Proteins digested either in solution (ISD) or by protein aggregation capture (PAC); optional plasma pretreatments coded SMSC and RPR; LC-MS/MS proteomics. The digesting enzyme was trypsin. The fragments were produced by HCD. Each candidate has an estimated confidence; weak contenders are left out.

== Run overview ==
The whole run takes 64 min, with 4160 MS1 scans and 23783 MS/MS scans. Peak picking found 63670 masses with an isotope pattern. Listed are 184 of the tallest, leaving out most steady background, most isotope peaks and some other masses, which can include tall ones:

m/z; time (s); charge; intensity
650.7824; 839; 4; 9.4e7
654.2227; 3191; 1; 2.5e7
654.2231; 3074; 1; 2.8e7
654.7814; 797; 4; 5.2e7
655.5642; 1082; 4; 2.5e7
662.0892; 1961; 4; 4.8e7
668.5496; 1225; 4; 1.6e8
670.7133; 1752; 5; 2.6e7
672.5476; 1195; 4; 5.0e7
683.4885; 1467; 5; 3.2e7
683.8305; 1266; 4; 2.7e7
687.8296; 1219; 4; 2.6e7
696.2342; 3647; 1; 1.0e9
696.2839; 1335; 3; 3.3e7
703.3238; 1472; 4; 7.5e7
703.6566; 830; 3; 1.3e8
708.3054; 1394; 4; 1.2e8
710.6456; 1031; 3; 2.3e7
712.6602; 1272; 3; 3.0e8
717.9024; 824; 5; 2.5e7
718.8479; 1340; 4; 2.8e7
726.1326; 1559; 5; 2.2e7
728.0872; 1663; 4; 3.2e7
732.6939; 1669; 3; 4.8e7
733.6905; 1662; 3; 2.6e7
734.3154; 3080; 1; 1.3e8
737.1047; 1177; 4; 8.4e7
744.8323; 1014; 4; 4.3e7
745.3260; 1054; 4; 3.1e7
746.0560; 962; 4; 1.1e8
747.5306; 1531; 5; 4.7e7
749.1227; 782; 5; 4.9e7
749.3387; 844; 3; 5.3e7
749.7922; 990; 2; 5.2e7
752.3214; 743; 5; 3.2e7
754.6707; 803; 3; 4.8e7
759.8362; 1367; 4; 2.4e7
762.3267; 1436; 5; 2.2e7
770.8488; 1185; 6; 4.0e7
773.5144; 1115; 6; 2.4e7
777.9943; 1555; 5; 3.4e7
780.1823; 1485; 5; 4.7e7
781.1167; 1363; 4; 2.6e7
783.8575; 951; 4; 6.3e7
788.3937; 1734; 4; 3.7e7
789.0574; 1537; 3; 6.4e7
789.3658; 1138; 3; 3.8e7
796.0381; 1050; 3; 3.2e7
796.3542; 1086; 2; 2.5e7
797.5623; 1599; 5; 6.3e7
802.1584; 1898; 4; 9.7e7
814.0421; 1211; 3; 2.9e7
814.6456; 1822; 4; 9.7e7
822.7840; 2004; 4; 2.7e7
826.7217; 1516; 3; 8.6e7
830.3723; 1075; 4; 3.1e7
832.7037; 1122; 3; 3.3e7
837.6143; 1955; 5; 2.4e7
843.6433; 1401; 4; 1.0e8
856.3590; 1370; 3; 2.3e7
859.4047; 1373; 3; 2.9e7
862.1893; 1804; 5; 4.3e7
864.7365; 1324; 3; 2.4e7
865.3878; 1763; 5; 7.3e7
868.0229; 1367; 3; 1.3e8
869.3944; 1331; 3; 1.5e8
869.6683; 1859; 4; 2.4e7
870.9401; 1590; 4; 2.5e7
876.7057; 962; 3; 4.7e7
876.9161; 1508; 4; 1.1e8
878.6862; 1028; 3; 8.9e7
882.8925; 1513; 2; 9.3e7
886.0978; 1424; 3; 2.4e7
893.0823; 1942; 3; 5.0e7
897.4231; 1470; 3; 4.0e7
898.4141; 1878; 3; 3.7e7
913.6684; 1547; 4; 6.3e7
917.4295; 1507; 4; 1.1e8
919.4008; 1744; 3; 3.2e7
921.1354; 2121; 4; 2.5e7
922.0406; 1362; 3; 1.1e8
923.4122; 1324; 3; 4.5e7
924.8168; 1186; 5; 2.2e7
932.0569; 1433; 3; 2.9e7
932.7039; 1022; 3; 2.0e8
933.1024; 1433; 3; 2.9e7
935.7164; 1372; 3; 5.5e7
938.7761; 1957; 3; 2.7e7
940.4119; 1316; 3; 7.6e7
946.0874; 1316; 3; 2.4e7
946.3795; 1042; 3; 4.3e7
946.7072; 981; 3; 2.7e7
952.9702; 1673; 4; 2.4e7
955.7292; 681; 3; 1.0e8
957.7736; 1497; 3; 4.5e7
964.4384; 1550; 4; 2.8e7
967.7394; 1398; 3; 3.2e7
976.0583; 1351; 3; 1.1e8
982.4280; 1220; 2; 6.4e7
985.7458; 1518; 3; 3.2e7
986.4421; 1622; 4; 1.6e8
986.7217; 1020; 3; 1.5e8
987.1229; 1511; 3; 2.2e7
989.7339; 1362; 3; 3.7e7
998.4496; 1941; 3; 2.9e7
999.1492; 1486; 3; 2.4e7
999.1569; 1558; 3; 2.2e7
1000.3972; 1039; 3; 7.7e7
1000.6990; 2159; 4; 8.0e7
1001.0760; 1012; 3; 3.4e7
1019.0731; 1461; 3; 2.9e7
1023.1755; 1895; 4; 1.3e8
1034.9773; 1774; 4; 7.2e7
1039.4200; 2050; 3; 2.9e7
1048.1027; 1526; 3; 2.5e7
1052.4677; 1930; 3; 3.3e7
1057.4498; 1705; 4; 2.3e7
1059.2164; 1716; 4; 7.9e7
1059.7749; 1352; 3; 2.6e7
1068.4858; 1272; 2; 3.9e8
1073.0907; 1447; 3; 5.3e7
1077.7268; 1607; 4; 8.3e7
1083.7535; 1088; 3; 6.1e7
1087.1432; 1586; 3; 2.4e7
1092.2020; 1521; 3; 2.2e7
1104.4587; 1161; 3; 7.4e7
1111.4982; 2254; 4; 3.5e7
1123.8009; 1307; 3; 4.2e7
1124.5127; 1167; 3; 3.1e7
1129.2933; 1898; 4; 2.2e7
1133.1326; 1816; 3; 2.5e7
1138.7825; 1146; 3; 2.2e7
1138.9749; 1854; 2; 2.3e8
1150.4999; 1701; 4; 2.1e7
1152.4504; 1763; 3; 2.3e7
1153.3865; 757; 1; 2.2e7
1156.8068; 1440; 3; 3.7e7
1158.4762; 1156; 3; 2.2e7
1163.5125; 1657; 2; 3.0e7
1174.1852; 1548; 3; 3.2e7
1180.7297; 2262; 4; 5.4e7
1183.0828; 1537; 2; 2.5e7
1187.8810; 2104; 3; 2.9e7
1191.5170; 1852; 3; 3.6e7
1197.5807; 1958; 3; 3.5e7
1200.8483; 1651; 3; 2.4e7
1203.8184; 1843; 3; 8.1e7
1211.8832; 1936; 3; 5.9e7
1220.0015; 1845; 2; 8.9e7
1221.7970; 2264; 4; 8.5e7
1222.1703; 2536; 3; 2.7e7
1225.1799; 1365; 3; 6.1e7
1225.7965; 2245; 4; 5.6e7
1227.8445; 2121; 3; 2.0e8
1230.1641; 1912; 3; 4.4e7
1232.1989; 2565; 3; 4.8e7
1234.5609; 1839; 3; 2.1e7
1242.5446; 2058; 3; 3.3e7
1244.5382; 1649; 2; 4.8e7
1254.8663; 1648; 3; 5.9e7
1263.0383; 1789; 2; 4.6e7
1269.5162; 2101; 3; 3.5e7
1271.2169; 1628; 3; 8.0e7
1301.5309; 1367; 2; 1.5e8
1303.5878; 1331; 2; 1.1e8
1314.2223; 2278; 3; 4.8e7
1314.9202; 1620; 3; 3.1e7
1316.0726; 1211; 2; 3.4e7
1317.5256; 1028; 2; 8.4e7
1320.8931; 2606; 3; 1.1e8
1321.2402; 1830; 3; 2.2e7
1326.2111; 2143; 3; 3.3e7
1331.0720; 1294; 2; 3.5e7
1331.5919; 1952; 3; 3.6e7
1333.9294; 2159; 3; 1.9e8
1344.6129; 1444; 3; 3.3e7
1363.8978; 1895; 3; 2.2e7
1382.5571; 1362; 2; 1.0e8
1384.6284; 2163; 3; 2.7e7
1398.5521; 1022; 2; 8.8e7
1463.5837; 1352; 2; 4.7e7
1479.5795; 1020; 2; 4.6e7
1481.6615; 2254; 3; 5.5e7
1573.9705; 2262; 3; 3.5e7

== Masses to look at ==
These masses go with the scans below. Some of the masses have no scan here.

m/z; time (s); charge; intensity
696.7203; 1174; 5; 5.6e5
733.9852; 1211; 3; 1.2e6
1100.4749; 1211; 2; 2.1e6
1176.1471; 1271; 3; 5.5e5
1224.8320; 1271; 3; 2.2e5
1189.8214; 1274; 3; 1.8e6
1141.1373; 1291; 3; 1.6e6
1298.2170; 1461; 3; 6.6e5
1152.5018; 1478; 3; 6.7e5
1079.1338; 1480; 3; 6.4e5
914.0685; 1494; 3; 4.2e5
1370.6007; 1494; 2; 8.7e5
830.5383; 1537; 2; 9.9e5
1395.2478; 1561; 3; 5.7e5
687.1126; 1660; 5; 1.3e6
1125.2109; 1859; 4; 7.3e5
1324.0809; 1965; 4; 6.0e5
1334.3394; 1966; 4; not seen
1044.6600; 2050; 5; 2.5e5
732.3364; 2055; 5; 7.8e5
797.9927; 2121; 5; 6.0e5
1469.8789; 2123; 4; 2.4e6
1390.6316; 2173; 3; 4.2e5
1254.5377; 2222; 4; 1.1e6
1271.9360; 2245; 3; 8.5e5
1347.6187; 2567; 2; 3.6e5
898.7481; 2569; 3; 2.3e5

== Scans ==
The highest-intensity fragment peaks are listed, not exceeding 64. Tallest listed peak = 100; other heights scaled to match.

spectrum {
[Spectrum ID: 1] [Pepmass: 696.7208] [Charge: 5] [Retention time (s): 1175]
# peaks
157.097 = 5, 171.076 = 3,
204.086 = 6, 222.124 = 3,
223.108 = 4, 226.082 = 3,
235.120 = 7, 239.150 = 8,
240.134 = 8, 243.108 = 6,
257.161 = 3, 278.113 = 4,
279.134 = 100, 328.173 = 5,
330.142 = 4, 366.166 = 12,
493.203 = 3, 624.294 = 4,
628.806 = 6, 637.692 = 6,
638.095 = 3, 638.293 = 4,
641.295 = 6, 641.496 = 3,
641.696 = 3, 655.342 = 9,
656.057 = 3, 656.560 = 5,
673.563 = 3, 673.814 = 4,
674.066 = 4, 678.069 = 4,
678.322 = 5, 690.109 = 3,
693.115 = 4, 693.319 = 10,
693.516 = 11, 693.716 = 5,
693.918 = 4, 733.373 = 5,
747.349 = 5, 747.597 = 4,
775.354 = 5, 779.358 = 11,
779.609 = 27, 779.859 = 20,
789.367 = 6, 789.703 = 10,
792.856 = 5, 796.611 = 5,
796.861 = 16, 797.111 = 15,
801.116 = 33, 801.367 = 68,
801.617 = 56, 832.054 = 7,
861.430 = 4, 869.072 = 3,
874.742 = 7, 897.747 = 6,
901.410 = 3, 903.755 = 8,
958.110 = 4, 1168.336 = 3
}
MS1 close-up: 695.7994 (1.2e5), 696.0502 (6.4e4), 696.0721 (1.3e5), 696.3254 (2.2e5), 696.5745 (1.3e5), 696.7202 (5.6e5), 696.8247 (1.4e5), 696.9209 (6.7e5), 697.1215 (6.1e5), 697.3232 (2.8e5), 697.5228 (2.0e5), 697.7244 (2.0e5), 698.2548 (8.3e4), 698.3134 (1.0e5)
Peak assignments: 279.134 -> y2 +PY | 366.166 -> y3 +S | 257.161 -> b2 +KQ | 733.373 -> b7 | 861.430 -> b8 +Q | 789.367 -> b22+++ | 832.054 -> b23+++ +Q | 874.742 -> b24+++ +Q | 903.755 -> b25+++ +S | 958.110 -> b26+++ +Y | 239.150 -> b2-H2O | 240.134 -> b2-NH3 | 693.115 -> p-H2O^5 | 693.319 -> p-NH3^5 | 243.108 -> internal-GGQ | 330.142 -> internal-NQS | 493.203 -> internal-QSYN | 693.516 -> p-NH3^5 13C | 693.716 -> p-NH3^5 13C2 | 693.918 -> p-NH3^5 13C3 | 789.703 -> b22+++ 13C
Ranked matches: {"KQPHGGQQKPSYGSGYQSHQGQQQSYNQSPY": 0.90}

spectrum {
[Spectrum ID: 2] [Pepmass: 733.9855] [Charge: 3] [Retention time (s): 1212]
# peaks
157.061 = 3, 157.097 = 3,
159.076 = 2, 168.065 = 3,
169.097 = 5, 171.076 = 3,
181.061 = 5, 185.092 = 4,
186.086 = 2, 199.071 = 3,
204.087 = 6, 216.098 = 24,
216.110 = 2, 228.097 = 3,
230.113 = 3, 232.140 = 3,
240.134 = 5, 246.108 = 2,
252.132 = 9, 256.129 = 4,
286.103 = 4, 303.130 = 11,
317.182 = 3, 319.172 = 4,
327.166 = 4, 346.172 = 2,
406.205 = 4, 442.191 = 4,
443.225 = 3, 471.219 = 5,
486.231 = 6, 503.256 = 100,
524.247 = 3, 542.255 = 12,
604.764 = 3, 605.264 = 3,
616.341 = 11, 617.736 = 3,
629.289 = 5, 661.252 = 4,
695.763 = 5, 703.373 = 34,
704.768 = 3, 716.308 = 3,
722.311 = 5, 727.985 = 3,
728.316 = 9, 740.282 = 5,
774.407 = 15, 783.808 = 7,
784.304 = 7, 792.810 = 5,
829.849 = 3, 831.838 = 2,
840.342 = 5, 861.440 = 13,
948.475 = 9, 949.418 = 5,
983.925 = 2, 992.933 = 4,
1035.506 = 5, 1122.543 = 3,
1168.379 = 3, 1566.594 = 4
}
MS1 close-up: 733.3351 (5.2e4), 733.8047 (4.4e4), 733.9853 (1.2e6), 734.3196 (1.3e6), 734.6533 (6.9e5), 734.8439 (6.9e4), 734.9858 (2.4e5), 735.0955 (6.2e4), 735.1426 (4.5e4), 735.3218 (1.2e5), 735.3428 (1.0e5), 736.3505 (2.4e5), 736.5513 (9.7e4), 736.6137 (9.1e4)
Peak assignments: 232.140 -> y2 +GR | 319.172 -> y3 +S | 406.205 -> y4 +S | 503.256 -> y5 +P | 252.132 -> y5++ | 616.341 -> y6 +L | 703.373 -> y7 +S | 774.407 -> y8 +A | 861.440 -> y9 +S | 948.475 -> y10 +S | 1035.506 -> y11 +S | 1122.543 -> y12 +S | 829.849 -> y17++ | 949.418 -> y20++ +PAA | 992.933 -> y21++ +S | 216.098 -> b2 +SQ | 303.130 -> b3 +S | 471.219 -> b5 +PA | 542.255 -> b6 +A | 629.289 -> b7 +S | 486.231 -> y5-NH3 | 983.925 -> y21-H2O++ | 199.071 -> b2-NH3 | 286.103 -> b3-NH3 | 524.247 -> b6-H2O | 1566.594 -> b17-H2O | 443.225 -> a5 | 727.985 -> p-H2O+++ | 728.316 -> p-NH3+++ | 157.097 -> internal-SP-CO | 159.076 -> internal-AS | 169.097 -> internal-PA | 185.092 -> internal-SP | 228.097 -> internal-SSA-H2O | 230.113 -> internal-AAS | 240.134 -> internal-PAA | 246.108 -> internal-SSA | 256.129 -> internal-SPA | 327.166 -> internal-SPAA | 442.191 -> internal-PAASD
Ranked matches: {"SQSPAASDC(cam)SSSSSSASLPSSGR": 0.99}

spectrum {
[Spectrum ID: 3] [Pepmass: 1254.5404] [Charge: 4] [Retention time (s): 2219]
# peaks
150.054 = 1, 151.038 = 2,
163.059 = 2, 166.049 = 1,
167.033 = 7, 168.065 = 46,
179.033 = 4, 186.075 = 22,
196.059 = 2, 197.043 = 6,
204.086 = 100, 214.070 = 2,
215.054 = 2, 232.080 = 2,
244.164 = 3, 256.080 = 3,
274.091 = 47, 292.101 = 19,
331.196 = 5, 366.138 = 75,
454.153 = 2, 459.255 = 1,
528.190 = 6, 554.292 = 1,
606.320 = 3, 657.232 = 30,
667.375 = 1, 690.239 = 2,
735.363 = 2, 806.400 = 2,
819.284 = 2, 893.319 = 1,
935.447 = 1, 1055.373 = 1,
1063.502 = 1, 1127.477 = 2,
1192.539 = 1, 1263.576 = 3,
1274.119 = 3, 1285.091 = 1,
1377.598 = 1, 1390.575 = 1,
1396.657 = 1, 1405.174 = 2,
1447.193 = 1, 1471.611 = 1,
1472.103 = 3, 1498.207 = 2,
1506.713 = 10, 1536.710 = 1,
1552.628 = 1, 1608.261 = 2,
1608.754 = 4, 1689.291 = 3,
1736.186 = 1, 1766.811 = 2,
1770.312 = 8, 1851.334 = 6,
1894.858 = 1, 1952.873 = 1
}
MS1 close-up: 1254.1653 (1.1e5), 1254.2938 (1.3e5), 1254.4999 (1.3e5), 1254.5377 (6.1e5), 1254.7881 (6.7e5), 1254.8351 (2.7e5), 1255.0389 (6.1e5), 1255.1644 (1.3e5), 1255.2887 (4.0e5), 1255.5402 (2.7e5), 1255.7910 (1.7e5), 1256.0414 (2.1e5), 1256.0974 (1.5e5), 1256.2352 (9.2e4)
Peak assignments: 244.164 -> y2 +PK | 331.196 -> y3 +S | 459.255 -> y4 +Q | 606.320 -> y5 +F | 735.363 -> y6 +E | 806.400 -> y7 +A | 935.447 -> y8 +E | 1063.502 -> y9 +Q | 1192.539 -> y10 +E | 1263.576 -> y11 +A | 1536.710 -> y14 +SSV | 1766.811 -> y16 +TE | 1894.858 -> y17 +Q | 554.292 -> b5 | 667.375 -> b6 +I | 168.065 -> HexNAc-2H2O oxonium | 186.075 -> HexNAc-H2O oxonium | 204.086 -> HexNAc oxonium | 274.091 -> NeuAc-H2O oxonium | 292.101 -> NeuAc oxonium | 366.138 -> HexHexNAc oxonium | 528.190 -> Hex2HexNAc oxonium | 657.232 -> HexHexNAcNeuAc oxonium | 1405.174 -> Y0++ | 1506.713 -> Y1++ | 1608.261 -> Y2++ | 1689.291 -> Y3++ | 1770.312 -> Y4++ | 1851.334 -> Y5++ | 1608.754 -> Y2++ 13C
Ranked matches: {"LPTQN(HexNAc4Hex5NeuAc2)ITFQTESSVAEQEAEFQSPK with an M+1 precursor": 0.90}

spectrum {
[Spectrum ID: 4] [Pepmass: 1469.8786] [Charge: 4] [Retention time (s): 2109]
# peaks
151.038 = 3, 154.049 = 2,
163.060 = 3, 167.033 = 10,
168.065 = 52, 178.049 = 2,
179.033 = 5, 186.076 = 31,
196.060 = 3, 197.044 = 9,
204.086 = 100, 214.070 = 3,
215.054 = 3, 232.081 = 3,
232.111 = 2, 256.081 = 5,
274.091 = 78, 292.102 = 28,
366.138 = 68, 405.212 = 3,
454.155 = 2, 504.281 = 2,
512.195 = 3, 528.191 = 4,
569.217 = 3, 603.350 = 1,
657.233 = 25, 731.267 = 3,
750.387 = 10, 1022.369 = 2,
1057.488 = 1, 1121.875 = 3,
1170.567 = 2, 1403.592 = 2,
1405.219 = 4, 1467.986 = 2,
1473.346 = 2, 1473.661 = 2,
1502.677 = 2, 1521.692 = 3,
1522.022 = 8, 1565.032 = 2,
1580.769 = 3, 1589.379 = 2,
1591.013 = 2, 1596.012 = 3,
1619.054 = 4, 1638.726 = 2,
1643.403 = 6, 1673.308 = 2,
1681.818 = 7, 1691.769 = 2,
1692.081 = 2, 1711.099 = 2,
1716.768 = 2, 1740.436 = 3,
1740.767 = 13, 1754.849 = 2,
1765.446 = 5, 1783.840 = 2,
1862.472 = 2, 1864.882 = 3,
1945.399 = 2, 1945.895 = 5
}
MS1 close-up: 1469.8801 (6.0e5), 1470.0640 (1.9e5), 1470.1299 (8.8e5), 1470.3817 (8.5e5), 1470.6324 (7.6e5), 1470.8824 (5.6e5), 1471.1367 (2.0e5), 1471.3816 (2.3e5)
Peak assignments: 750.387 -> y7 | 1057.488 -> y9 +FC(cam) | 1403.592 -> y13 | 1502.677 -> y14 +V | 405.212 -> b3 +YIQ | 504.281 -> b4 +V | 603.350 -> b5 +V | 1783.840 -> y17-H2O | 168.065 -> HexNAc-2H2O oxonium | 186.076 -> HexNAc-H2O oxonium | 204.086 -> HexNAc oxonium | 274.091 -> NeuAc-H2O oxonium | 292.102 -> NeuAc oxonium | 366.138 -> HexHexNAc oxonium | 512.195 -> HexHexNAcFuc oxonium | 528.191 -> Hex2HexNAc oxonium | 657.233 -> HexHexNAcNeuAc oxonium | 1681.818 -> Y1++ | 1754.849 -> Y1+Fuc++ | 1945.399 -> Y4++ | 1945.895 -> Y4++ 13C
Ranked matches: {"YIQVVYLHNNN(HexNAc5Hex6Fuc1NeuAc2)ISVVGSSDFC(cam)PPGHNTK with an M+1 precursor": 0.90}

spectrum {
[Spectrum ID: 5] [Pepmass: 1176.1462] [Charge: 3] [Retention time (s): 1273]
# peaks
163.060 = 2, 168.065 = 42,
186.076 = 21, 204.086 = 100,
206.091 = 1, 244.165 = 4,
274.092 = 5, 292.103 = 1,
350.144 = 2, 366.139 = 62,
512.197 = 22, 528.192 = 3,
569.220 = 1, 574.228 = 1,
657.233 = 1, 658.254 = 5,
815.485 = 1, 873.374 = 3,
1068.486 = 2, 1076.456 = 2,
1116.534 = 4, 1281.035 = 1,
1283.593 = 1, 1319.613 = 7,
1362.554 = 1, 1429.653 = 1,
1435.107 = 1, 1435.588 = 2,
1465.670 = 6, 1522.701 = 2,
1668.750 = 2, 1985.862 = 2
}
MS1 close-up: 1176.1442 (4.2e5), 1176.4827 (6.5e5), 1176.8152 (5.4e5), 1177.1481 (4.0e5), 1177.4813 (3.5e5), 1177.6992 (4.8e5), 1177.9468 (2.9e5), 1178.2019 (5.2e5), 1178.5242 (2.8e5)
Peak assignments: 244.165 -> y2 +PK | 574.228 -> b5 | 873.374 -> b8 +LAD | 168.065 -> HexNAc-2H2O oxonium | 186.076 -> HexNAc-H2O oxonium | 204.086 -> HexNAc oxonium | 274.092 -> NeuAc-H2O oxonium | 292.103 -> NeuAc oxonium | 366.139 -> HexHexNAc oxonium | 512.197 -> HexHexNAcFuc oxonium | 528.192 -> Hex2HexNAc oxonium | 657.233 -> HexHexNAcNeuAc oxonium | 1116.534 -> Y0 | 1319.613 -> Y1 | 1465.670 -> Y1+Fuc | 1522.701 -> Y2 | 1668.750 -> Y2+Fuc
Ranked matches: {"NEC(cam)GILADPK, glycosylated (about 2409 Da of glycan, composition uncertain), taking the precursor as the M+1 isotope peak": 0.90}

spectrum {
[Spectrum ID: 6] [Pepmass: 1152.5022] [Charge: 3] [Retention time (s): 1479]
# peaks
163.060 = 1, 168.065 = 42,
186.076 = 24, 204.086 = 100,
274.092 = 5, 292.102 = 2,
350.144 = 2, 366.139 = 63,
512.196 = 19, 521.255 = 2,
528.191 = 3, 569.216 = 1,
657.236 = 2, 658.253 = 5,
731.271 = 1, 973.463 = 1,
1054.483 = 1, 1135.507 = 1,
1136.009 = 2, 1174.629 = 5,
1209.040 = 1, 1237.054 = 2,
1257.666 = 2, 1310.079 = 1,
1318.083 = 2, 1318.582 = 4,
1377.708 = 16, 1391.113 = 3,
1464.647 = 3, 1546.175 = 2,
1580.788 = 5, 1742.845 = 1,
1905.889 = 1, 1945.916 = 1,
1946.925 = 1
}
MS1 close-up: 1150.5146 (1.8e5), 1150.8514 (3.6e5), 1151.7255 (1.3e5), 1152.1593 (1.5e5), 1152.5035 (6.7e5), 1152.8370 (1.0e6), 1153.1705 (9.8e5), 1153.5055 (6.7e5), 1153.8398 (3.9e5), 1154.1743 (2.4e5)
Peak assignments: no ion series assigned
Ranked matches: unassigned

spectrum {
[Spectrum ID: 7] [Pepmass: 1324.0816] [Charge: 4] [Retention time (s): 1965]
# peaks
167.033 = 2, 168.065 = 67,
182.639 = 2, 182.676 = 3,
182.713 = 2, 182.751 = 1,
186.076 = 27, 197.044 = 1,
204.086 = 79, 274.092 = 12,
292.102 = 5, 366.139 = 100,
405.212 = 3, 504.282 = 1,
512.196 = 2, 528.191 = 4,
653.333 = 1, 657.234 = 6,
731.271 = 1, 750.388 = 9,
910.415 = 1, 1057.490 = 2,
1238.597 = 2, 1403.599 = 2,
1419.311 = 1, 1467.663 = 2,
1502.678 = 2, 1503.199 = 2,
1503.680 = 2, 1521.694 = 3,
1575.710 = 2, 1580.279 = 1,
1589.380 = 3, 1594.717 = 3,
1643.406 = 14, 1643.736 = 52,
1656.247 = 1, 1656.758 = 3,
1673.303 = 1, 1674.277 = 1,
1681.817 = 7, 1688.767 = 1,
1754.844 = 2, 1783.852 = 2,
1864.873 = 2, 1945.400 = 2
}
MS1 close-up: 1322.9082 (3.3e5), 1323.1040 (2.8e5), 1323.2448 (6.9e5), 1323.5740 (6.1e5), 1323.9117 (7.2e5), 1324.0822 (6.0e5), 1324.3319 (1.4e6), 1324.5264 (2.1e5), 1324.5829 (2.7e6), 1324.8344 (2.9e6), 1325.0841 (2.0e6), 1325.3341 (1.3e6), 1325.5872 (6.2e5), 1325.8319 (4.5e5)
Peak assignments: 653.333 -> y6 | 750.388 -> y7 +P | 910.415 -> y8 +C(cam) | 1057.490 -> y9 +F | 1403.599 -> y13 | 1502.678 -> y14 +V | 1688.767 -> y16 +SV | 405.212 -> b3 +YIQ | 504.282 -> b4 +V | 1783.852 -> y17-H2O | 168.065 -> HexNAc-2H2O oxonium | 186.076 -> HexNAc-H2O oxonium | 204.086 -> HexNAc oxonium | 366.139 -> HexHexNAc oxonium | 512.196 -> HexHexNAcFuc oxonium | 528.191 -> Hex2HexNAc oxonium | 1580.279 -> Y0++ | 1681.817 -> Y1++ | 1754.844 -> Y1+Fuc++ | 1945.400 -> Y4++ | 1503.680 -> y14 13C
Ranked matches: {"YIQVVYLHNNNISVVGSSDFC(cam)PPGHNTK carrying about 2134 Da of N-glycan of unsettled composition": 0.90}

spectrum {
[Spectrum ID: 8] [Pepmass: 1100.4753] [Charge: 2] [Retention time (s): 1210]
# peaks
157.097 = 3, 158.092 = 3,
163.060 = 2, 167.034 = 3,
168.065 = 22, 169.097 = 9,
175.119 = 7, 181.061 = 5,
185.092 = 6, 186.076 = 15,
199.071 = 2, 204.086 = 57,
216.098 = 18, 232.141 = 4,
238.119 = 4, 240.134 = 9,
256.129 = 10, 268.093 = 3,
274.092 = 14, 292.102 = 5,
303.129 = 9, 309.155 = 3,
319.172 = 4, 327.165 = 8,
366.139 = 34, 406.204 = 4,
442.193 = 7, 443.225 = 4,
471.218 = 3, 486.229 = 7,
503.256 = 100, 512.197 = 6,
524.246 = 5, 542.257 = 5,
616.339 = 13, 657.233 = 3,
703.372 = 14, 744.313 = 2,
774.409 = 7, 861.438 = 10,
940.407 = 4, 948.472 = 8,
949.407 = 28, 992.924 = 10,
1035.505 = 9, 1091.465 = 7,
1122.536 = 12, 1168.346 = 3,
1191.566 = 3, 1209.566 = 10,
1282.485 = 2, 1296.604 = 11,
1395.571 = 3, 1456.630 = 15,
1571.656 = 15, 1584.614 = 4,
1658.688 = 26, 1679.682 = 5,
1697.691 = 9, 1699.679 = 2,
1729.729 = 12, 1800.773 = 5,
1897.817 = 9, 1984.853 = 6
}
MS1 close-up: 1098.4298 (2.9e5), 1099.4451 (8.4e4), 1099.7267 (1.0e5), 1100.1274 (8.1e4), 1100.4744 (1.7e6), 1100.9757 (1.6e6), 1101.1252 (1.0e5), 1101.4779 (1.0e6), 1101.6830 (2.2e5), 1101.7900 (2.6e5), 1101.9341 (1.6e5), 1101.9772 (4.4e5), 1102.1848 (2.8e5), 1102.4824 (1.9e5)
Same neutral mass as scan 2, in a different charge state and at about the same time. Recurring here: scan 2's y7, y8, y9, y10, y11, y12, y20++ and y21++.
Peak assignments: 175.119 -> y1 +R | 232.141 -> y2 +G | 319.172 -> y3 +S | 406.204 -> y4 +S | 503.256 -> y5 +P | 616.339 -> y6 +L | 703.372 -> y7 +S | 774.409 -> y8 +A | 861.438 -> y9 +S | 948.472 -> y10 +S | 1035.505 -> y11 +S | 1122.536 -> y12 +S | 1209.566 -> y13 +S | 1296.604 -> y14 +S | 1456.630 -> y15 +C(cam) | 1571.656 -> y16 +D | 1658.688 -> y17 +S | 1729.729 -> y18 +A | 1800.773 -> y19 +A | 1897.817 -> y20 +P | 949.407 -> y20++ | 1984.853 -> y21 +S | 992.924 -> y21++ | 216.098 -> b2 +SQ | 303.129 -> b3 +S | 471.218 -> b5 +PA | 542.257 -> b6 +A | 744.313 -> b8 +SD | 1584.614 -> b17 | 1697.691 -> b18 +L | 158.092 -> y1-NH3 | 486.229 -> y5-NH3 | 1191.566 -> y13-H2O | 940.407 -> y20-H2O++ | 199.071 -> b2-NH3 | 524.246 -> b6-H2O | 1679.682 -> b18-H2O | 443.225 -> a5 | 1091.465 -> p-H2O++ | 157.097 -> internal-SP-CO | 169.097 -> internal-PA | 185.092 -> internal-SP | 238.119 -> internal-SPA-H2O | 240.134 -> internal-PAA | 256.129 -> internal-SPA | 327.165 -> internal-SPAA | 442.193 -> internal-PAASD
Ranked matches: {"SQSPAASDC(cam)SSSSSSASLPSSGR": 0.99}

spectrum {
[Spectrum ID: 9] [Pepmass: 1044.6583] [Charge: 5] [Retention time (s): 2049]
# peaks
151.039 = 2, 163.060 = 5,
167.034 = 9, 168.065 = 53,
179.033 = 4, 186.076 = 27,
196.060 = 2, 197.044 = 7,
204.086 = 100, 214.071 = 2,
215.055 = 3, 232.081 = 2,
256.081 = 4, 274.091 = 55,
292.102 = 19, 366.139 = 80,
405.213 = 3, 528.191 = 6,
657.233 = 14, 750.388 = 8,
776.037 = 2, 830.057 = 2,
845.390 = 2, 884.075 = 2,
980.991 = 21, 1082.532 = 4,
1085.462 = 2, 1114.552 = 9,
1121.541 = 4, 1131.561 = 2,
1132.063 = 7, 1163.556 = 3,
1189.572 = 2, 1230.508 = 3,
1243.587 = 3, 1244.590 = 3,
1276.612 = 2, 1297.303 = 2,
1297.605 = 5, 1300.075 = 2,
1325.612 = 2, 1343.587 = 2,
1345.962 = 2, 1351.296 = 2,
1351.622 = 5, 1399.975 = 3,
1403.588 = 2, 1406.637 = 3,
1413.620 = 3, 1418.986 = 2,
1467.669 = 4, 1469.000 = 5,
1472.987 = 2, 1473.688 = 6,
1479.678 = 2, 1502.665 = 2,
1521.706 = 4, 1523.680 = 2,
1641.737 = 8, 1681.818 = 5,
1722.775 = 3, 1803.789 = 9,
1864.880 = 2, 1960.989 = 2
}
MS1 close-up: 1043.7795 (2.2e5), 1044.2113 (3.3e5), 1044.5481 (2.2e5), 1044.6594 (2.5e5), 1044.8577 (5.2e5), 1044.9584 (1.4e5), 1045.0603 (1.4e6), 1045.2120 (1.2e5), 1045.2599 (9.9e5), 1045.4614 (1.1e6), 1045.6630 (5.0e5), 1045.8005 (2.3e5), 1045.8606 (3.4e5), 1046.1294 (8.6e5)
Peak assignments: no ion series assigned
Ranked matches: not identified

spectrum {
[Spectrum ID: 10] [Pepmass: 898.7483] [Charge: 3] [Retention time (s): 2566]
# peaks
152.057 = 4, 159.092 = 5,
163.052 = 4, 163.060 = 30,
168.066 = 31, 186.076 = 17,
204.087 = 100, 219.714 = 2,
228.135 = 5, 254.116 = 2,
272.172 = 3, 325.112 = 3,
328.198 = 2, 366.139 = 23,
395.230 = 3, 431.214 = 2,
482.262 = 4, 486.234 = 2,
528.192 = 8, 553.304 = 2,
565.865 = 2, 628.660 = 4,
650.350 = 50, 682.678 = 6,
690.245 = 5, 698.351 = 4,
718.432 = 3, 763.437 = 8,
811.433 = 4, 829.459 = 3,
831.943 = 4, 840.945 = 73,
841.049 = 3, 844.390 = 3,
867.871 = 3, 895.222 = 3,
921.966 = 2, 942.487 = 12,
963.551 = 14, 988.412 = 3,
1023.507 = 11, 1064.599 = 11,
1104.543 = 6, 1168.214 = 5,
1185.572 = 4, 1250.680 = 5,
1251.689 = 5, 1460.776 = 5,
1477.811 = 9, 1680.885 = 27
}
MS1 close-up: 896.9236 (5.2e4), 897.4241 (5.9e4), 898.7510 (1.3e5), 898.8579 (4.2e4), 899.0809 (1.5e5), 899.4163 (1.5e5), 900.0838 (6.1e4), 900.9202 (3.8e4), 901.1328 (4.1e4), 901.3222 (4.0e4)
Peak assignments: 395.230 -> y3 +FTK | 482.262 -> y4 +S | 553.304 -> y5 +A | 650.350 -> y6 +P | 763.437 -> y7 +L | 963.551 -> y9 +SL | 1064.599 -> y10 +T | 1250.680 -> y11 +W | 228.135 -> b2 +LN | 698.351 -> b6-NH3 | 811.433 -> b7-NH3 | 168.066 -> HexNAc-2H2O oxonium | 186.076 -> HexNAc-H2O oxonium | 204.087 -> HexNAc oxonium | 366.139 -> HexHexNAc oxonium | 528.192 -> Hex2HexNAc oxonium | 628.660 -> Y2+++ | 682.678 -> Y3+++ | 840.945 -> Y1++ | 942.487 -> Y2++ | 1023.507 -> Y3++ | 1104.543 -> Y4++ | 1185.572 -> Y5++ | 1477.811 -> Y0 | 1680.885 -> Y1 | 159.092 -> Imm-W | 1251.689 -> y11 13C
Ranked matches: {"LN(HexNAc2Hex5)WTSLLPASFTK": 0.90}

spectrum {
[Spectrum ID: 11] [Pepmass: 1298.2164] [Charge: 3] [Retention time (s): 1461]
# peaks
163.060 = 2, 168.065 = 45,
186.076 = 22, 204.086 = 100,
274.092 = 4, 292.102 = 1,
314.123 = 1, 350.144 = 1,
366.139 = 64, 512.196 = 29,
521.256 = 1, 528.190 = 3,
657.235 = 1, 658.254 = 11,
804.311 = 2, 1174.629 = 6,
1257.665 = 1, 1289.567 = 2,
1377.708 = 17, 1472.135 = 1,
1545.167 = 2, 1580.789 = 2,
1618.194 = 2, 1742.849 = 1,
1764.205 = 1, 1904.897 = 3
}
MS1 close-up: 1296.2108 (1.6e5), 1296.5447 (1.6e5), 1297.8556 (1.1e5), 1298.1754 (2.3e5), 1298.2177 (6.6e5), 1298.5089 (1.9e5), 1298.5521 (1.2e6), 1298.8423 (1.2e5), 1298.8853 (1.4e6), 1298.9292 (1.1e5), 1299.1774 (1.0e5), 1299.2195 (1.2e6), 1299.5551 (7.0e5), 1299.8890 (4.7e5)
Peak assignments: no ion series assigned
Ranked matches: unassigned

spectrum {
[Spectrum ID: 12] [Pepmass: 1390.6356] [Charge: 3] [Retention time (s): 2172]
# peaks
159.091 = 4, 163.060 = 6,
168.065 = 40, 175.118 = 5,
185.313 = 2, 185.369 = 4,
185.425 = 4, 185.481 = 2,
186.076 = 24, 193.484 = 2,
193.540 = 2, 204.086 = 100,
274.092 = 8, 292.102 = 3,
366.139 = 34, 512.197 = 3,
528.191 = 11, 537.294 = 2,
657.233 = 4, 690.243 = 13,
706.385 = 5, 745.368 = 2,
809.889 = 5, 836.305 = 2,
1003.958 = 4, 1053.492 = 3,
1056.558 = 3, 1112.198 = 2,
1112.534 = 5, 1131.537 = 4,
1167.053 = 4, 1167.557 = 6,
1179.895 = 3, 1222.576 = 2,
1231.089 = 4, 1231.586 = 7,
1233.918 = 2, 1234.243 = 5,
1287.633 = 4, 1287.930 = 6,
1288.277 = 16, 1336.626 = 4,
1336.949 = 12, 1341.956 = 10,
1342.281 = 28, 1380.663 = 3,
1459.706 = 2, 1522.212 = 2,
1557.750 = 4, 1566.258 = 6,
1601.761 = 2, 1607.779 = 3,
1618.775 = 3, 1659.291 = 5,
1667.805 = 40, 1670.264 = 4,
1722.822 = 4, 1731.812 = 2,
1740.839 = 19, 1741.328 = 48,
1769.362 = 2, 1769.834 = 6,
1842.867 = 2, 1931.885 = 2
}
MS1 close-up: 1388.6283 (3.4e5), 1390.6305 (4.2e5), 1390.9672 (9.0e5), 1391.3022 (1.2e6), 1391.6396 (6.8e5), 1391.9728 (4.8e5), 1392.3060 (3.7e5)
Peak assignments: no ion series assigned
Ranked matches: none found

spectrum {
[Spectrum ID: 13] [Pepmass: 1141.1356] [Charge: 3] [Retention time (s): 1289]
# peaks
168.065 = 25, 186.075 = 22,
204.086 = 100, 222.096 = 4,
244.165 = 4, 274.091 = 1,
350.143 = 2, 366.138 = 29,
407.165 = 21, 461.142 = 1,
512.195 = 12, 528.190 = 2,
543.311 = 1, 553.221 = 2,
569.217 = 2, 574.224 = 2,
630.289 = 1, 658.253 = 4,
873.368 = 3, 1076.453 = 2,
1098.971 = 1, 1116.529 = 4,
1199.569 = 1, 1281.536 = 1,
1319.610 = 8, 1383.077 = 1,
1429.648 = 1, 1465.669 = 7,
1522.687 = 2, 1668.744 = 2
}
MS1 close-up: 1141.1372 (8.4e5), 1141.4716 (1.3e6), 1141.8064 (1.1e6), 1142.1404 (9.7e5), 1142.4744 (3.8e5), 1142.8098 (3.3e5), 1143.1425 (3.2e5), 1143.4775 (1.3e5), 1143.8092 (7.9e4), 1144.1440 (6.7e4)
Peak assignments: 244.165 -> y2 +PK | 543.311 -> y5 +LAD | 461.142 -> b4 | 574.224 -> b5 +I | 873.368 -> b8 +LAD | 168.065 -> HexNAc-2H2O oxonium | 186.075 -> HexNAc-H2O oxonium | 204.086 -> HexNAc oxonium | 366.138 -> HexHexNAc oxonium | 512.195 -> HexHexNAcFuc oxonium | 528.190 -> Hex2HexNAc oxonium | 1116.529 -> Y0 | 1319.610 -> Y1 | 1465.669 -> Y1+Fuc | 1522.687 -> Y2 | 1668.744 -> Y2+Fuc
Ranked matches: {"NEC(cam)GILADPK carrying about 2305 Da of N-glycan of unsettled composition": 0.90}

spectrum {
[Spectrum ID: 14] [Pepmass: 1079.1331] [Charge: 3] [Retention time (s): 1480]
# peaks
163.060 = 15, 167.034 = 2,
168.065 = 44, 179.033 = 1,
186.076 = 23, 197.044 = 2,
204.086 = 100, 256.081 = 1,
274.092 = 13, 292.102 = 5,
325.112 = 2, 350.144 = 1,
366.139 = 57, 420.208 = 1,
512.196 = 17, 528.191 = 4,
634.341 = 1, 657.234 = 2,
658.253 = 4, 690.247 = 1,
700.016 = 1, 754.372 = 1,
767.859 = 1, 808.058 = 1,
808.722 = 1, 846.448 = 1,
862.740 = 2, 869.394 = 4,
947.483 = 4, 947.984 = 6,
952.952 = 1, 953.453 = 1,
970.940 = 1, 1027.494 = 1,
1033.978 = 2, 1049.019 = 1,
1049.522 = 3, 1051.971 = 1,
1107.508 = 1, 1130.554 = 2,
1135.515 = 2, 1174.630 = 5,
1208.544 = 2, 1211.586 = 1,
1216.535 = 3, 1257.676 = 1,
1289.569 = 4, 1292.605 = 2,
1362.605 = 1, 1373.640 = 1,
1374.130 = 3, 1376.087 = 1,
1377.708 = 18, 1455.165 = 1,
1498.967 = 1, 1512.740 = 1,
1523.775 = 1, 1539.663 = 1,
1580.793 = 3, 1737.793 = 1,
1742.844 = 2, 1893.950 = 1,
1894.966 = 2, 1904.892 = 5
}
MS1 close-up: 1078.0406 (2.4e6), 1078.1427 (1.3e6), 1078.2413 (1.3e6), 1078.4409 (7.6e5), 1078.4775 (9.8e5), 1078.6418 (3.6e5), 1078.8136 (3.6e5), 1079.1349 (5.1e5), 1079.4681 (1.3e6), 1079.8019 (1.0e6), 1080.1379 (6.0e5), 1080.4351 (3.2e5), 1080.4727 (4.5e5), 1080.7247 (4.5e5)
Peak assignments: 420.208 -> y4 | 634.341 -> y6 +LT | 168.065 -> HexNAc-2H2O oxonium | 186.076 -> HexNAc-H2O oxonium | 204.086 -> HexNAc oxonium | 274.092 -> NeuAc-H2O oxonium | 292.102 -> NeuAc oxonium | 366.139 -> HexHexNAc oxonium | 512.196 -> HexHexNAcFuc oxonium | 528.191 -> Hex2HexNAc oxonium | 657.234 -> HexHexNAcNeuAc oxonium | 952.952 -> Y4++ | 1033.978 -> Y5++ | 1174.630 -> Y0 | 1377.708 -> Y1 | 1523.775 -> Y1+Fuc | 1580.793 -> Y2 | 1742.844 -> Y3 | 1904.892 -> Y4 | 953.453 -> Y4++ 13C
Ranked matches: {"IVDVN(HexNAc4Hex5Fuc1NeuAc1)LTSEGK with an M+1 precursor": 0.90}

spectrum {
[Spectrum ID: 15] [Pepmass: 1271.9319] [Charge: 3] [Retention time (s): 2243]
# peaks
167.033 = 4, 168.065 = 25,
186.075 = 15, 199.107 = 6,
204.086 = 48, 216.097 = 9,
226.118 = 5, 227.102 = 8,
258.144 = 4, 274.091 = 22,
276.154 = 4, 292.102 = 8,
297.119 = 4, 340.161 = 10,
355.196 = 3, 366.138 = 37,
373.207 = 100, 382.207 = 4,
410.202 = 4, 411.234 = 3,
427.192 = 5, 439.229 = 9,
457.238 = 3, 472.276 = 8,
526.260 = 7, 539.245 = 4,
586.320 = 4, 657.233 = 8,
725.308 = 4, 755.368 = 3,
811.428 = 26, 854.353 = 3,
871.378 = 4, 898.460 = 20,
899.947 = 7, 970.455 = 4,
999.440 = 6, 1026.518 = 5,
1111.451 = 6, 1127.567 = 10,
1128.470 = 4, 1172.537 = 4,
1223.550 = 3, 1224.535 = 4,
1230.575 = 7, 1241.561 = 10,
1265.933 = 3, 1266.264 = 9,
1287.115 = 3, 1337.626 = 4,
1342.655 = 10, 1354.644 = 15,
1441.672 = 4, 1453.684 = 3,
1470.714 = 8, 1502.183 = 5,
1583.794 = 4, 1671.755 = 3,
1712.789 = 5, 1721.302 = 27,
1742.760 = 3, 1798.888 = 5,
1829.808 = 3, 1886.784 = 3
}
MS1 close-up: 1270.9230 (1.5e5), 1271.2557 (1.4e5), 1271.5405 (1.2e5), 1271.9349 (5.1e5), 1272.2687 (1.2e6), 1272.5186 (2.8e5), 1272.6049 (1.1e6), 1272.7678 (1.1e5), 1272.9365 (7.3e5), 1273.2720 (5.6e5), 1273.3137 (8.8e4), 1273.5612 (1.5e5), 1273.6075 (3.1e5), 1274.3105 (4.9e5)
Peak assignments: 276.154 -> y2 +EK | 373.207 -> y3 +P | 472.276 -> y4 +V | 586.320 -> y5 +N | 811.428 -> y7 +PQ | 898.460 -> y8 +S | 1026.518 -> y9 +Q | 1127.567 -> y10 +T | 1342.655 -> y12 +SQ | 1470.714 -> y13 +Q | 1583.794 -> y14 +I | 1798.888 -> y16 +SQ | 899.947 -> y16++ | 1230.575 -> y23++ | 1287.115 -> y24++ +L | 871.378 -> b8 | 999.440 -> b9 +Q | 1128.470 -> b10 +E | 1241.561 -> b11 +L | 1354.644 -> b12 +L | 1441.672 -> b13 +S | 1742.760 -> b16 +DDA | 1829.808 -> b17 +S | 258.144 -> y2-H2O | 355.196 -> y3-H2O | 1453.684 -> y13-NH3 | 297.119 -> b3-NH3 | 410.202 -> b4-NH3 | 539.245 -> b5-NH3 | 725.308 -> b7-NH3 | 854.353 -> b8-NH3 | 1111.451 -> b10-NH3 | 1223.550 -> b11-H2O | 1224.535 -> b11-NH3 | 1337.626 -> b12-NH3 | 1265.933 -> p-H2O+++ | 1266.264 -> p-NH3+++ | 199.107 -> internal-PE-CO | 216.097 -> internal-SQ | 226.118 -> internal-PQ | 227.102 -> internal-PE | 340.161 -> internal-PQN | 427.192 -> internal-SPQN | 439.229 -> internal-PQNV | 457.238 -> internal-SQIQ
Ranked matches: {"QQGLEDAEQELLSDDASSVSQIQSQTQSPQNVPEK": 0.99}

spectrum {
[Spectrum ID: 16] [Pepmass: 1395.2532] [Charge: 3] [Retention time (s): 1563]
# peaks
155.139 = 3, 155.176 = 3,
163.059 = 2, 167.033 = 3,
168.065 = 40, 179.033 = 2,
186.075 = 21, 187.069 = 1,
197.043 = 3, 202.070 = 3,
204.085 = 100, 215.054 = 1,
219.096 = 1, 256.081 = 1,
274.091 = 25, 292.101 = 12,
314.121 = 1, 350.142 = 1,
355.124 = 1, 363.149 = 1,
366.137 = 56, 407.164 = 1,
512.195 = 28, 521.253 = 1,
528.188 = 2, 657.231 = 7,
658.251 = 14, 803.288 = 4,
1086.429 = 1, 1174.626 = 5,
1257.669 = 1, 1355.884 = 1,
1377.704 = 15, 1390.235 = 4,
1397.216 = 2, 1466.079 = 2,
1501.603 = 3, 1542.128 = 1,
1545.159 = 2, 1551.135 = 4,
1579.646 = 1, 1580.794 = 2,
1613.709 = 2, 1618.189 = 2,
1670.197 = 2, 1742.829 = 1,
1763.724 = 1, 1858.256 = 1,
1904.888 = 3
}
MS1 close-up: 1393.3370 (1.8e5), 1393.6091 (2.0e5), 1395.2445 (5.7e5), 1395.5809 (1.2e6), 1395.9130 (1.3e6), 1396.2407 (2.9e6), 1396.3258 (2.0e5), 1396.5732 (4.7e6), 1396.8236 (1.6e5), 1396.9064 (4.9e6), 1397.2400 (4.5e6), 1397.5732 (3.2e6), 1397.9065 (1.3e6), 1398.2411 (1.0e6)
Peak assignments: no ion series assigned
Ranked matches: unidentified

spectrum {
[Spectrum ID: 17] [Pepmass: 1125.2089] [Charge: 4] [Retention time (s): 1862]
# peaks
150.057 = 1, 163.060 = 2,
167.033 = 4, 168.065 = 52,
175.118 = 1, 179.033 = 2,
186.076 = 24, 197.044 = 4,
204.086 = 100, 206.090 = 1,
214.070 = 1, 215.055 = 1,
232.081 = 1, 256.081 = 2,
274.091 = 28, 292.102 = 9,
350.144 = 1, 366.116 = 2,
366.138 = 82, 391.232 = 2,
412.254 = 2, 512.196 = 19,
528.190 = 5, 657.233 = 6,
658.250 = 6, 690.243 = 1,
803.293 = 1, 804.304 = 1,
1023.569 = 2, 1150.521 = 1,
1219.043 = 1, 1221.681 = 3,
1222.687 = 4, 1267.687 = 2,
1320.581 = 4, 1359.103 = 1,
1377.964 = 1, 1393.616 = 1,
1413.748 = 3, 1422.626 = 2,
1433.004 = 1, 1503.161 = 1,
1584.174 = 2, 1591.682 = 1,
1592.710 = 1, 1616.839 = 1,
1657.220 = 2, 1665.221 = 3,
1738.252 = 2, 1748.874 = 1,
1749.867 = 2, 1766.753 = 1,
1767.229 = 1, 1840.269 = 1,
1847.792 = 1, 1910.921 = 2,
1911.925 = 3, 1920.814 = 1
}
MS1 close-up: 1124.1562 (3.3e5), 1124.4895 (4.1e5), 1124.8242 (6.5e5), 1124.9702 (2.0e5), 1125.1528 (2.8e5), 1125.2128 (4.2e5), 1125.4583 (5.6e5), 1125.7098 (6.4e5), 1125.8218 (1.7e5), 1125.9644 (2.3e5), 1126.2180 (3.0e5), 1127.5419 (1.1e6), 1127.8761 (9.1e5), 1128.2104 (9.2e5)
Peak assignments: no ion series assigned
Ranked matches: unknown

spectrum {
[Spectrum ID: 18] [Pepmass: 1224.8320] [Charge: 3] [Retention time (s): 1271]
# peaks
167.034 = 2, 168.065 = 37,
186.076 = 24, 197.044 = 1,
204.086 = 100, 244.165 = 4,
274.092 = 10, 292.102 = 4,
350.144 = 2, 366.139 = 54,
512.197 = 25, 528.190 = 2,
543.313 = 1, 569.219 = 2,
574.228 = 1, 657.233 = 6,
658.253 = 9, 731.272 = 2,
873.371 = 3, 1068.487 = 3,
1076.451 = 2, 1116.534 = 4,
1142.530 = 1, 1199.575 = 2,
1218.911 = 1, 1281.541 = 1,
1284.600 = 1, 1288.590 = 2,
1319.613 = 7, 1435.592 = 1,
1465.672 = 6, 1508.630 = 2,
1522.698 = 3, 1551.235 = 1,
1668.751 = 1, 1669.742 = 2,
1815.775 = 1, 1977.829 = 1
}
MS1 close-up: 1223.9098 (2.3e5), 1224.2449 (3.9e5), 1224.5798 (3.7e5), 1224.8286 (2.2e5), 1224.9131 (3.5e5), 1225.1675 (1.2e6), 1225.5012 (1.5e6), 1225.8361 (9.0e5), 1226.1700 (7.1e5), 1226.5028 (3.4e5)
Peak assignments: 244.165 -> y2 +PK | 543.313 -> y5 +LAD | 574.228 -> b5 | 873.371 -> b8 +LAD | 168.065 -> HexNAc-2H2O oxonium | 186.076 -> HexNAc-H2O oxonium | 204.086 -> HexNAc oxonium | 366.139 -> HexHexNAc oxonium | 528.190 -> Hex2HexNAc oxonium | 1116.534 -> Y0 | 1319.613 -> Y1 | 1522.698 -> Y2
Ranked matches: {"NEC(cam)GILADPK plus an N-glycan near 2556 Da; its composition is open": 0.90}

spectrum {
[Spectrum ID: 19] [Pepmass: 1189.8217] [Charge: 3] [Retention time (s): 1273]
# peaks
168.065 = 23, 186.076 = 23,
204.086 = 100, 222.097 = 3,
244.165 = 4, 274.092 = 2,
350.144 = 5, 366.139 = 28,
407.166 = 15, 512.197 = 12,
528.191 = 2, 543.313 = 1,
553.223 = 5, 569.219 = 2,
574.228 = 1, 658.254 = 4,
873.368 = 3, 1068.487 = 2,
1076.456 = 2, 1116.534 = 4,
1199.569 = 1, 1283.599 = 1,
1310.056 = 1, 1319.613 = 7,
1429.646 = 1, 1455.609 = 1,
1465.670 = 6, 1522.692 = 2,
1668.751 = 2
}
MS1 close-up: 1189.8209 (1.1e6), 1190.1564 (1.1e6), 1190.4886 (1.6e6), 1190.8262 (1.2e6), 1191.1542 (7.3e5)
Peak assignments: 244.165 -> y2 +PK | 543.313 -> y5 +LAD | 574.228 -> b5 | 873.368 -> b8 +LAD | 168.065 -> HexNAc-2H2O oxonium | 186.076 -> HexNAc-H2O oxonium | 204.086 -> HexNAc oxonium | 274.092 -> NeuAc-H2O oxonium | 366.139 -> HexHexNAc oxonium | 512.197 -> HexHexNAcFuc oxonium | 528.191 -> Hex2HexNAc oxonium | 1116.534 -> Y0 | 1319.613 -> Y1 | 1465.670 -> Y1+Fuc | 1522.692 -> Y2 | 1668.751 -> Y2+Fuc
Ranked matches: {"NEC(cam)GILADPK carrying about 2450 Da of N-glycan of unsettled composition, taking the precursor as the M+1 isotope peak": 0.90}

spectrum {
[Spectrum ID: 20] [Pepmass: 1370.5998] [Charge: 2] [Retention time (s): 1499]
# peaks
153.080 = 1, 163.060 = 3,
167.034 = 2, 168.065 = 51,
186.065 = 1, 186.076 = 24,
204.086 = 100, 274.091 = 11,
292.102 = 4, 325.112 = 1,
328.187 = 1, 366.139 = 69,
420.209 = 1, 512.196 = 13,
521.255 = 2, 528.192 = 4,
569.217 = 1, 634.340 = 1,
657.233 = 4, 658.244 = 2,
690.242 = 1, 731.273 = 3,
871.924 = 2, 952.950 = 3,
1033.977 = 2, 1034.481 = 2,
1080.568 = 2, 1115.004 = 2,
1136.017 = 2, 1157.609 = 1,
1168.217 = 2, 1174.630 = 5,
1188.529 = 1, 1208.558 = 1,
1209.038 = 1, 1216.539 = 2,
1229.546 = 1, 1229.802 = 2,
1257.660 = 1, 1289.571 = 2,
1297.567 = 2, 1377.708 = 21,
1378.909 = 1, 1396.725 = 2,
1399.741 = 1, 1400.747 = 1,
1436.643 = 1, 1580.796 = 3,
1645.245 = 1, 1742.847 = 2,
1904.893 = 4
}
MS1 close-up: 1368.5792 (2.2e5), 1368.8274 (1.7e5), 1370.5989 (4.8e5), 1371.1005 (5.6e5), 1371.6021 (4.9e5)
Peak assignments: 420.209 -> y4 | 521.255 -> y5 +T | 634.340 -> y6 +L | 328.187 -> b3 +IVD | 168.065 -> HexNAc-2H2O oxonium | 186.076 -> HexNAc-H2O oxonium | 204.086 -> HexNAc oxonium | 366.139 -> HexHexNAc oxonium | 512.196 -> HexHexNAcFuc oxonium | 528.192 -> Hex2HexNAc oxonium | 871.924 -> Y3++ | 952.950 -> Y4++ | 1033.977 -> Y5++ | 1174.630 -> Y0 | 1377.708 -> Y1 | 1580.796 -> Y2 | 1742.847 -> Y3 | 1904.893 -> Y4 | 1034.481 -> Y5++ 13C
Ranked matches: {"IVDVNLTSEGK with an N-glycan of about 1566 Da, composition not settled": 0.90}

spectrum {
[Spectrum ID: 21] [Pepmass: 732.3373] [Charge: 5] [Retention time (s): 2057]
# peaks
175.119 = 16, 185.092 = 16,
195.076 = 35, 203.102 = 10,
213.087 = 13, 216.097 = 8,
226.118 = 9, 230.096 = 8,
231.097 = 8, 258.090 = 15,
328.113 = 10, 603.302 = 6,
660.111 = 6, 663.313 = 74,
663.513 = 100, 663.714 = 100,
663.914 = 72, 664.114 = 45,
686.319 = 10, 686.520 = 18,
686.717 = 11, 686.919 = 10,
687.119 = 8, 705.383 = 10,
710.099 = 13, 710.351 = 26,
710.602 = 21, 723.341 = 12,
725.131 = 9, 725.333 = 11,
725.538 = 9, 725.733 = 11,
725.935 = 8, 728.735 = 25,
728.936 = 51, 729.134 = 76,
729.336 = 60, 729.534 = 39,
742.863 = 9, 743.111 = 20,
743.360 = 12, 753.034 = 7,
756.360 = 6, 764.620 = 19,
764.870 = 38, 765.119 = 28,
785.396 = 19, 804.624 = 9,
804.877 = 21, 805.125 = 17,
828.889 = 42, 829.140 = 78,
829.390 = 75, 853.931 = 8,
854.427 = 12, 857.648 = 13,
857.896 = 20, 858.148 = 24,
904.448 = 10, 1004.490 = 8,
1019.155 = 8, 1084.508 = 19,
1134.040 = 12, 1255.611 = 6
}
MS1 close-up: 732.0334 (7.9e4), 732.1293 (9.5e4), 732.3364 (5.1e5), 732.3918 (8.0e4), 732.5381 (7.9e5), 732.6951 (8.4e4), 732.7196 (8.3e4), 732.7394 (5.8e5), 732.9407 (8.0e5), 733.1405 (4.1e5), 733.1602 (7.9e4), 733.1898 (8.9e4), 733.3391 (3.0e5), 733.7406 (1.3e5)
Peak assignments: 175.119 -> y1 +R | 226.118 -> y3++ +FE | 705.383 -> y12++ | 785.396 -> y13++ +C(cam) | 853.931 -> y14++ +H | 904.448 -> y15++ +T | 603.302 -> y15+++ | 1004.490 -> y17++ +AE | 1084.508 -> y18++ +C(cam) | 723.341 -> y18+++ | 1134.040 -> y19++ +V | 756.360 -> y19+++ | 1019.155 -> y26+++ | 663.313 -> y28^5 +PC(cam) | 686.319 -> y29^5 +D | 231.097 -> b2 +ET | 213.087 -> b2-H2O | 328.113 -> b3-H2O | 203.102 -> a2 | 728.735 -> p-H2O^5 | 728.936 -> p-NH3^5 | 663.513 -> y28^5 13C | 663.714 -> y28^5 13C2 | 663.914 -> y28^5 13C3 | 686.520 -> y29^5 13C | 686.717 -> y29^5 13C2 | 686.919 -> y29^5 13C3 | 729.134 -> p-NH3^5 13C | 729.336 -> p-NH3^5 13C2 | 729.534 -> p-NH3^5 13C3 | 854.427 -> y14++ 13C
Ranked matches: {"ETDPC(cam)SMSQLNKVC(cam)AETHC(cam)SMLLRTGTVFER": 0.90}

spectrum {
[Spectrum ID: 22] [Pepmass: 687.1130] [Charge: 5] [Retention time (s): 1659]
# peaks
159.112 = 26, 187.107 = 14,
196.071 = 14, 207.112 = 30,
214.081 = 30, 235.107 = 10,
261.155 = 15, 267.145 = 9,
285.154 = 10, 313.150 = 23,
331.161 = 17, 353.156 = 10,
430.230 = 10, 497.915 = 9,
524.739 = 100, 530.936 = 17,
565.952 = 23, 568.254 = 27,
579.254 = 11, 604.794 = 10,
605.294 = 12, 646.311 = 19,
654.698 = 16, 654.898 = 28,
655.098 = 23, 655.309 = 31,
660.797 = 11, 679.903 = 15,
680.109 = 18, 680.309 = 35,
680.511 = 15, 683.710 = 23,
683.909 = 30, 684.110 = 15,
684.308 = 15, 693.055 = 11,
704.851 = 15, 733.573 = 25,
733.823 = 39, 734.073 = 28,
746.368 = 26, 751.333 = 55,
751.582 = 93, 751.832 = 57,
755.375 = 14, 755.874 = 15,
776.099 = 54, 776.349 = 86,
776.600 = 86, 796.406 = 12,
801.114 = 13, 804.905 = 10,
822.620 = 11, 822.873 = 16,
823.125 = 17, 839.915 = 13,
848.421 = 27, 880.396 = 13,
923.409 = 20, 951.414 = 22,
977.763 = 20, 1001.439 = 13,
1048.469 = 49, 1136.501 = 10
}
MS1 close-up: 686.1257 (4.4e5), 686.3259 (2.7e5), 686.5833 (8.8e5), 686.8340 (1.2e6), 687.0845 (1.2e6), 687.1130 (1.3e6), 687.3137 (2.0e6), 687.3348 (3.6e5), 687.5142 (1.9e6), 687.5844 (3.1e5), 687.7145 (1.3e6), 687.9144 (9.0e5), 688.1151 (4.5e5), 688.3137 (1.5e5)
Peak assignments: 261.155 -> y2 +NK | 880.396 -> y21+++ | 923.409 -> y22+++ +E | 977.763 -> y23+++ +Y | 1001.439 -> y24+++ +A | 331.161 -> b4 | 430.230 -> b5 +V | 214.081 -> b3-H2O | 313.150 -> b4-H2O | 646.311 -> b7-H2O | 1048.469 -> b11-NH3 | 683.710 -> p-NH3^5 | 683.909 -> p-NH3^5 13C | 684.110 -> p-NH3^5 13C2 | 684.308 -> p-NH3^5 13C3
Ranked matches: {"GSSVVAYEGQSWHDYC(cam)FHC(cam)KKC(cam)SVNLANK": 0.60}

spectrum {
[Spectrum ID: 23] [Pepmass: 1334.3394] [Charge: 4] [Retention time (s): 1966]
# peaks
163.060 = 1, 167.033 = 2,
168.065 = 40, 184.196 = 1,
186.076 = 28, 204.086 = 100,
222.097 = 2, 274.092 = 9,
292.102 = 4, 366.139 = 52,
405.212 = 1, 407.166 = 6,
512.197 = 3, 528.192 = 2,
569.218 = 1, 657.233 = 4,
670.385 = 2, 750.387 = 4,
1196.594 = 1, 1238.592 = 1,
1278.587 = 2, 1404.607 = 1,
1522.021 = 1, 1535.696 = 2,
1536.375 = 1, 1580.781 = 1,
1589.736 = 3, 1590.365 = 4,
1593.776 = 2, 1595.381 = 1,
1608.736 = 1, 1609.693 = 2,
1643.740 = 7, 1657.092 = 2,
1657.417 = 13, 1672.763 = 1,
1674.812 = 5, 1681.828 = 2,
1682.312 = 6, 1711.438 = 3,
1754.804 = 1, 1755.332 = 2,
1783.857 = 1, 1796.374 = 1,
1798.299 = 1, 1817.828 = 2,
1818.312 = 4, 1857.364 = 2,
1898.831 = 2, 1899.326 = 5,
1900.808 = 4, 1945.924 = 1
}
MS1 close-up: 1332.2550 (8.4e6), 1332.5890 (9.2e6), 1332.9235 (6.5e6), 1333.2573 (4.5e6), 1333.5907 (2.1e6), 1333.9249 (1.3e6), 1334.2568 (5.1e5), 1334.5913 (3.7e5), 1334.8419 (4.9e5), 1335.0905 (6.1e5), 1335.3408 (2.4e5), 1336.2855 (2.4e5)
Peak assignments: no ion series assigned
Ranked matches: no confident match

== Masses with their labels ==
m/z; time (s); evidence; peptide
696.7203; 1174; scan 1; KQPHGGQQKPSYGSGYQSHQGQQQSYNQSPY
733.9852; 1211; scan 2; SQSPAASDC(cam)SSSSSSASLPSSGR
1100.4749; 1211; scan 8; SQSPAASDC(cam)SSSSSSASLPSSGR
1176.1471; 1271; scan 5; NEC(cam)GILADPK with an N-glycan of about 2409 Da, composition not settled, taking the precursor as the M+1 isotope peak
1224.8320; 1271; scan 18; NEC(cam)GILADPK carrying about 2556 Da of N-glycan of unsettled composition
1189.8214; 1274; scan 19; NEC(cam)GILADPK with an N-glycan of about 2450 Da, composition not settled, taking the precursor as the M+1 isotope peak
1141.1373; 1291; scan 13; NEC(cam)GILADPK plus an N-glycan near 2305 Da; its composition is open
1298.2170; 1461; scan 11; unassigned
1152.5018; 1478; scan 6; unassigned
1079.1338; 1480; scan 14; IVDVN(HexNAc4Hex5Fuc1NeuAc1)LTSEGK with an M+1 precursor
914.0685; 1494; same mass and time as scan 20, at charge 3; IVDVNLTSEGK, glycosylated (about 1566 Da of glycan, composition uncertain)
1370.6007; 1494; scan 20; IVDVNLTSEGK carrying about 1566 Da of N-glycan of unsettled composition
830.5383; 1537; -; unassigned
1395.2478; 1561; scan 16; unassigned
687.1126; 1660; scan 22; GSSVVAYEGQSWHDYC(cam)FHC(cam)KKC(cam)SVNLANK (uncertain)
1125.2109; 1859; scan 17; unassigned
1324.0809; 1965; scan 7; YIQVVYLHNNNISVVGSSDFC(cam)PPGHNTK carrying about 2134 Da of N-glycan of unsettled composition
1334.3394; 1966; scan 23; unassigned
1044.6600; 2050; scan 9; unassigned
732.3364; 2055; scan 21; ETDPC(cam)SMSQLNKVC(cam)AETHC(cam)SMLLRTGTVFER
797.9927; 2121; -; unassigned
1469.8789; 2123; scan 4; YIQVVYLHNNN(HexNAc5Hex6Fuc1NeuAc2)ISVVGSSDFC(cam)PPGHNTK with an M+1 precursor
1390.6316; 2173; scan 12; unassigned
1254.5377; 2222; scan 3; LPTQN(HexNAc4Hex5NeuAc2)ITFQTESSVAEQEAEFQSPK with an M+1 precursor
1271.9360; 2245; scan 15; QQGLEDAEQELLSDDASSVSQIQSQTQSPQNVPEK
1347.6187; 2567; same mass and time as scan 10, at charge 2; LN(HexNAc2Hex5)WTSLLPASFTK
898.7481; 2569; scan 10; LN(HexNAc2Hex5)WTSLLPASFTK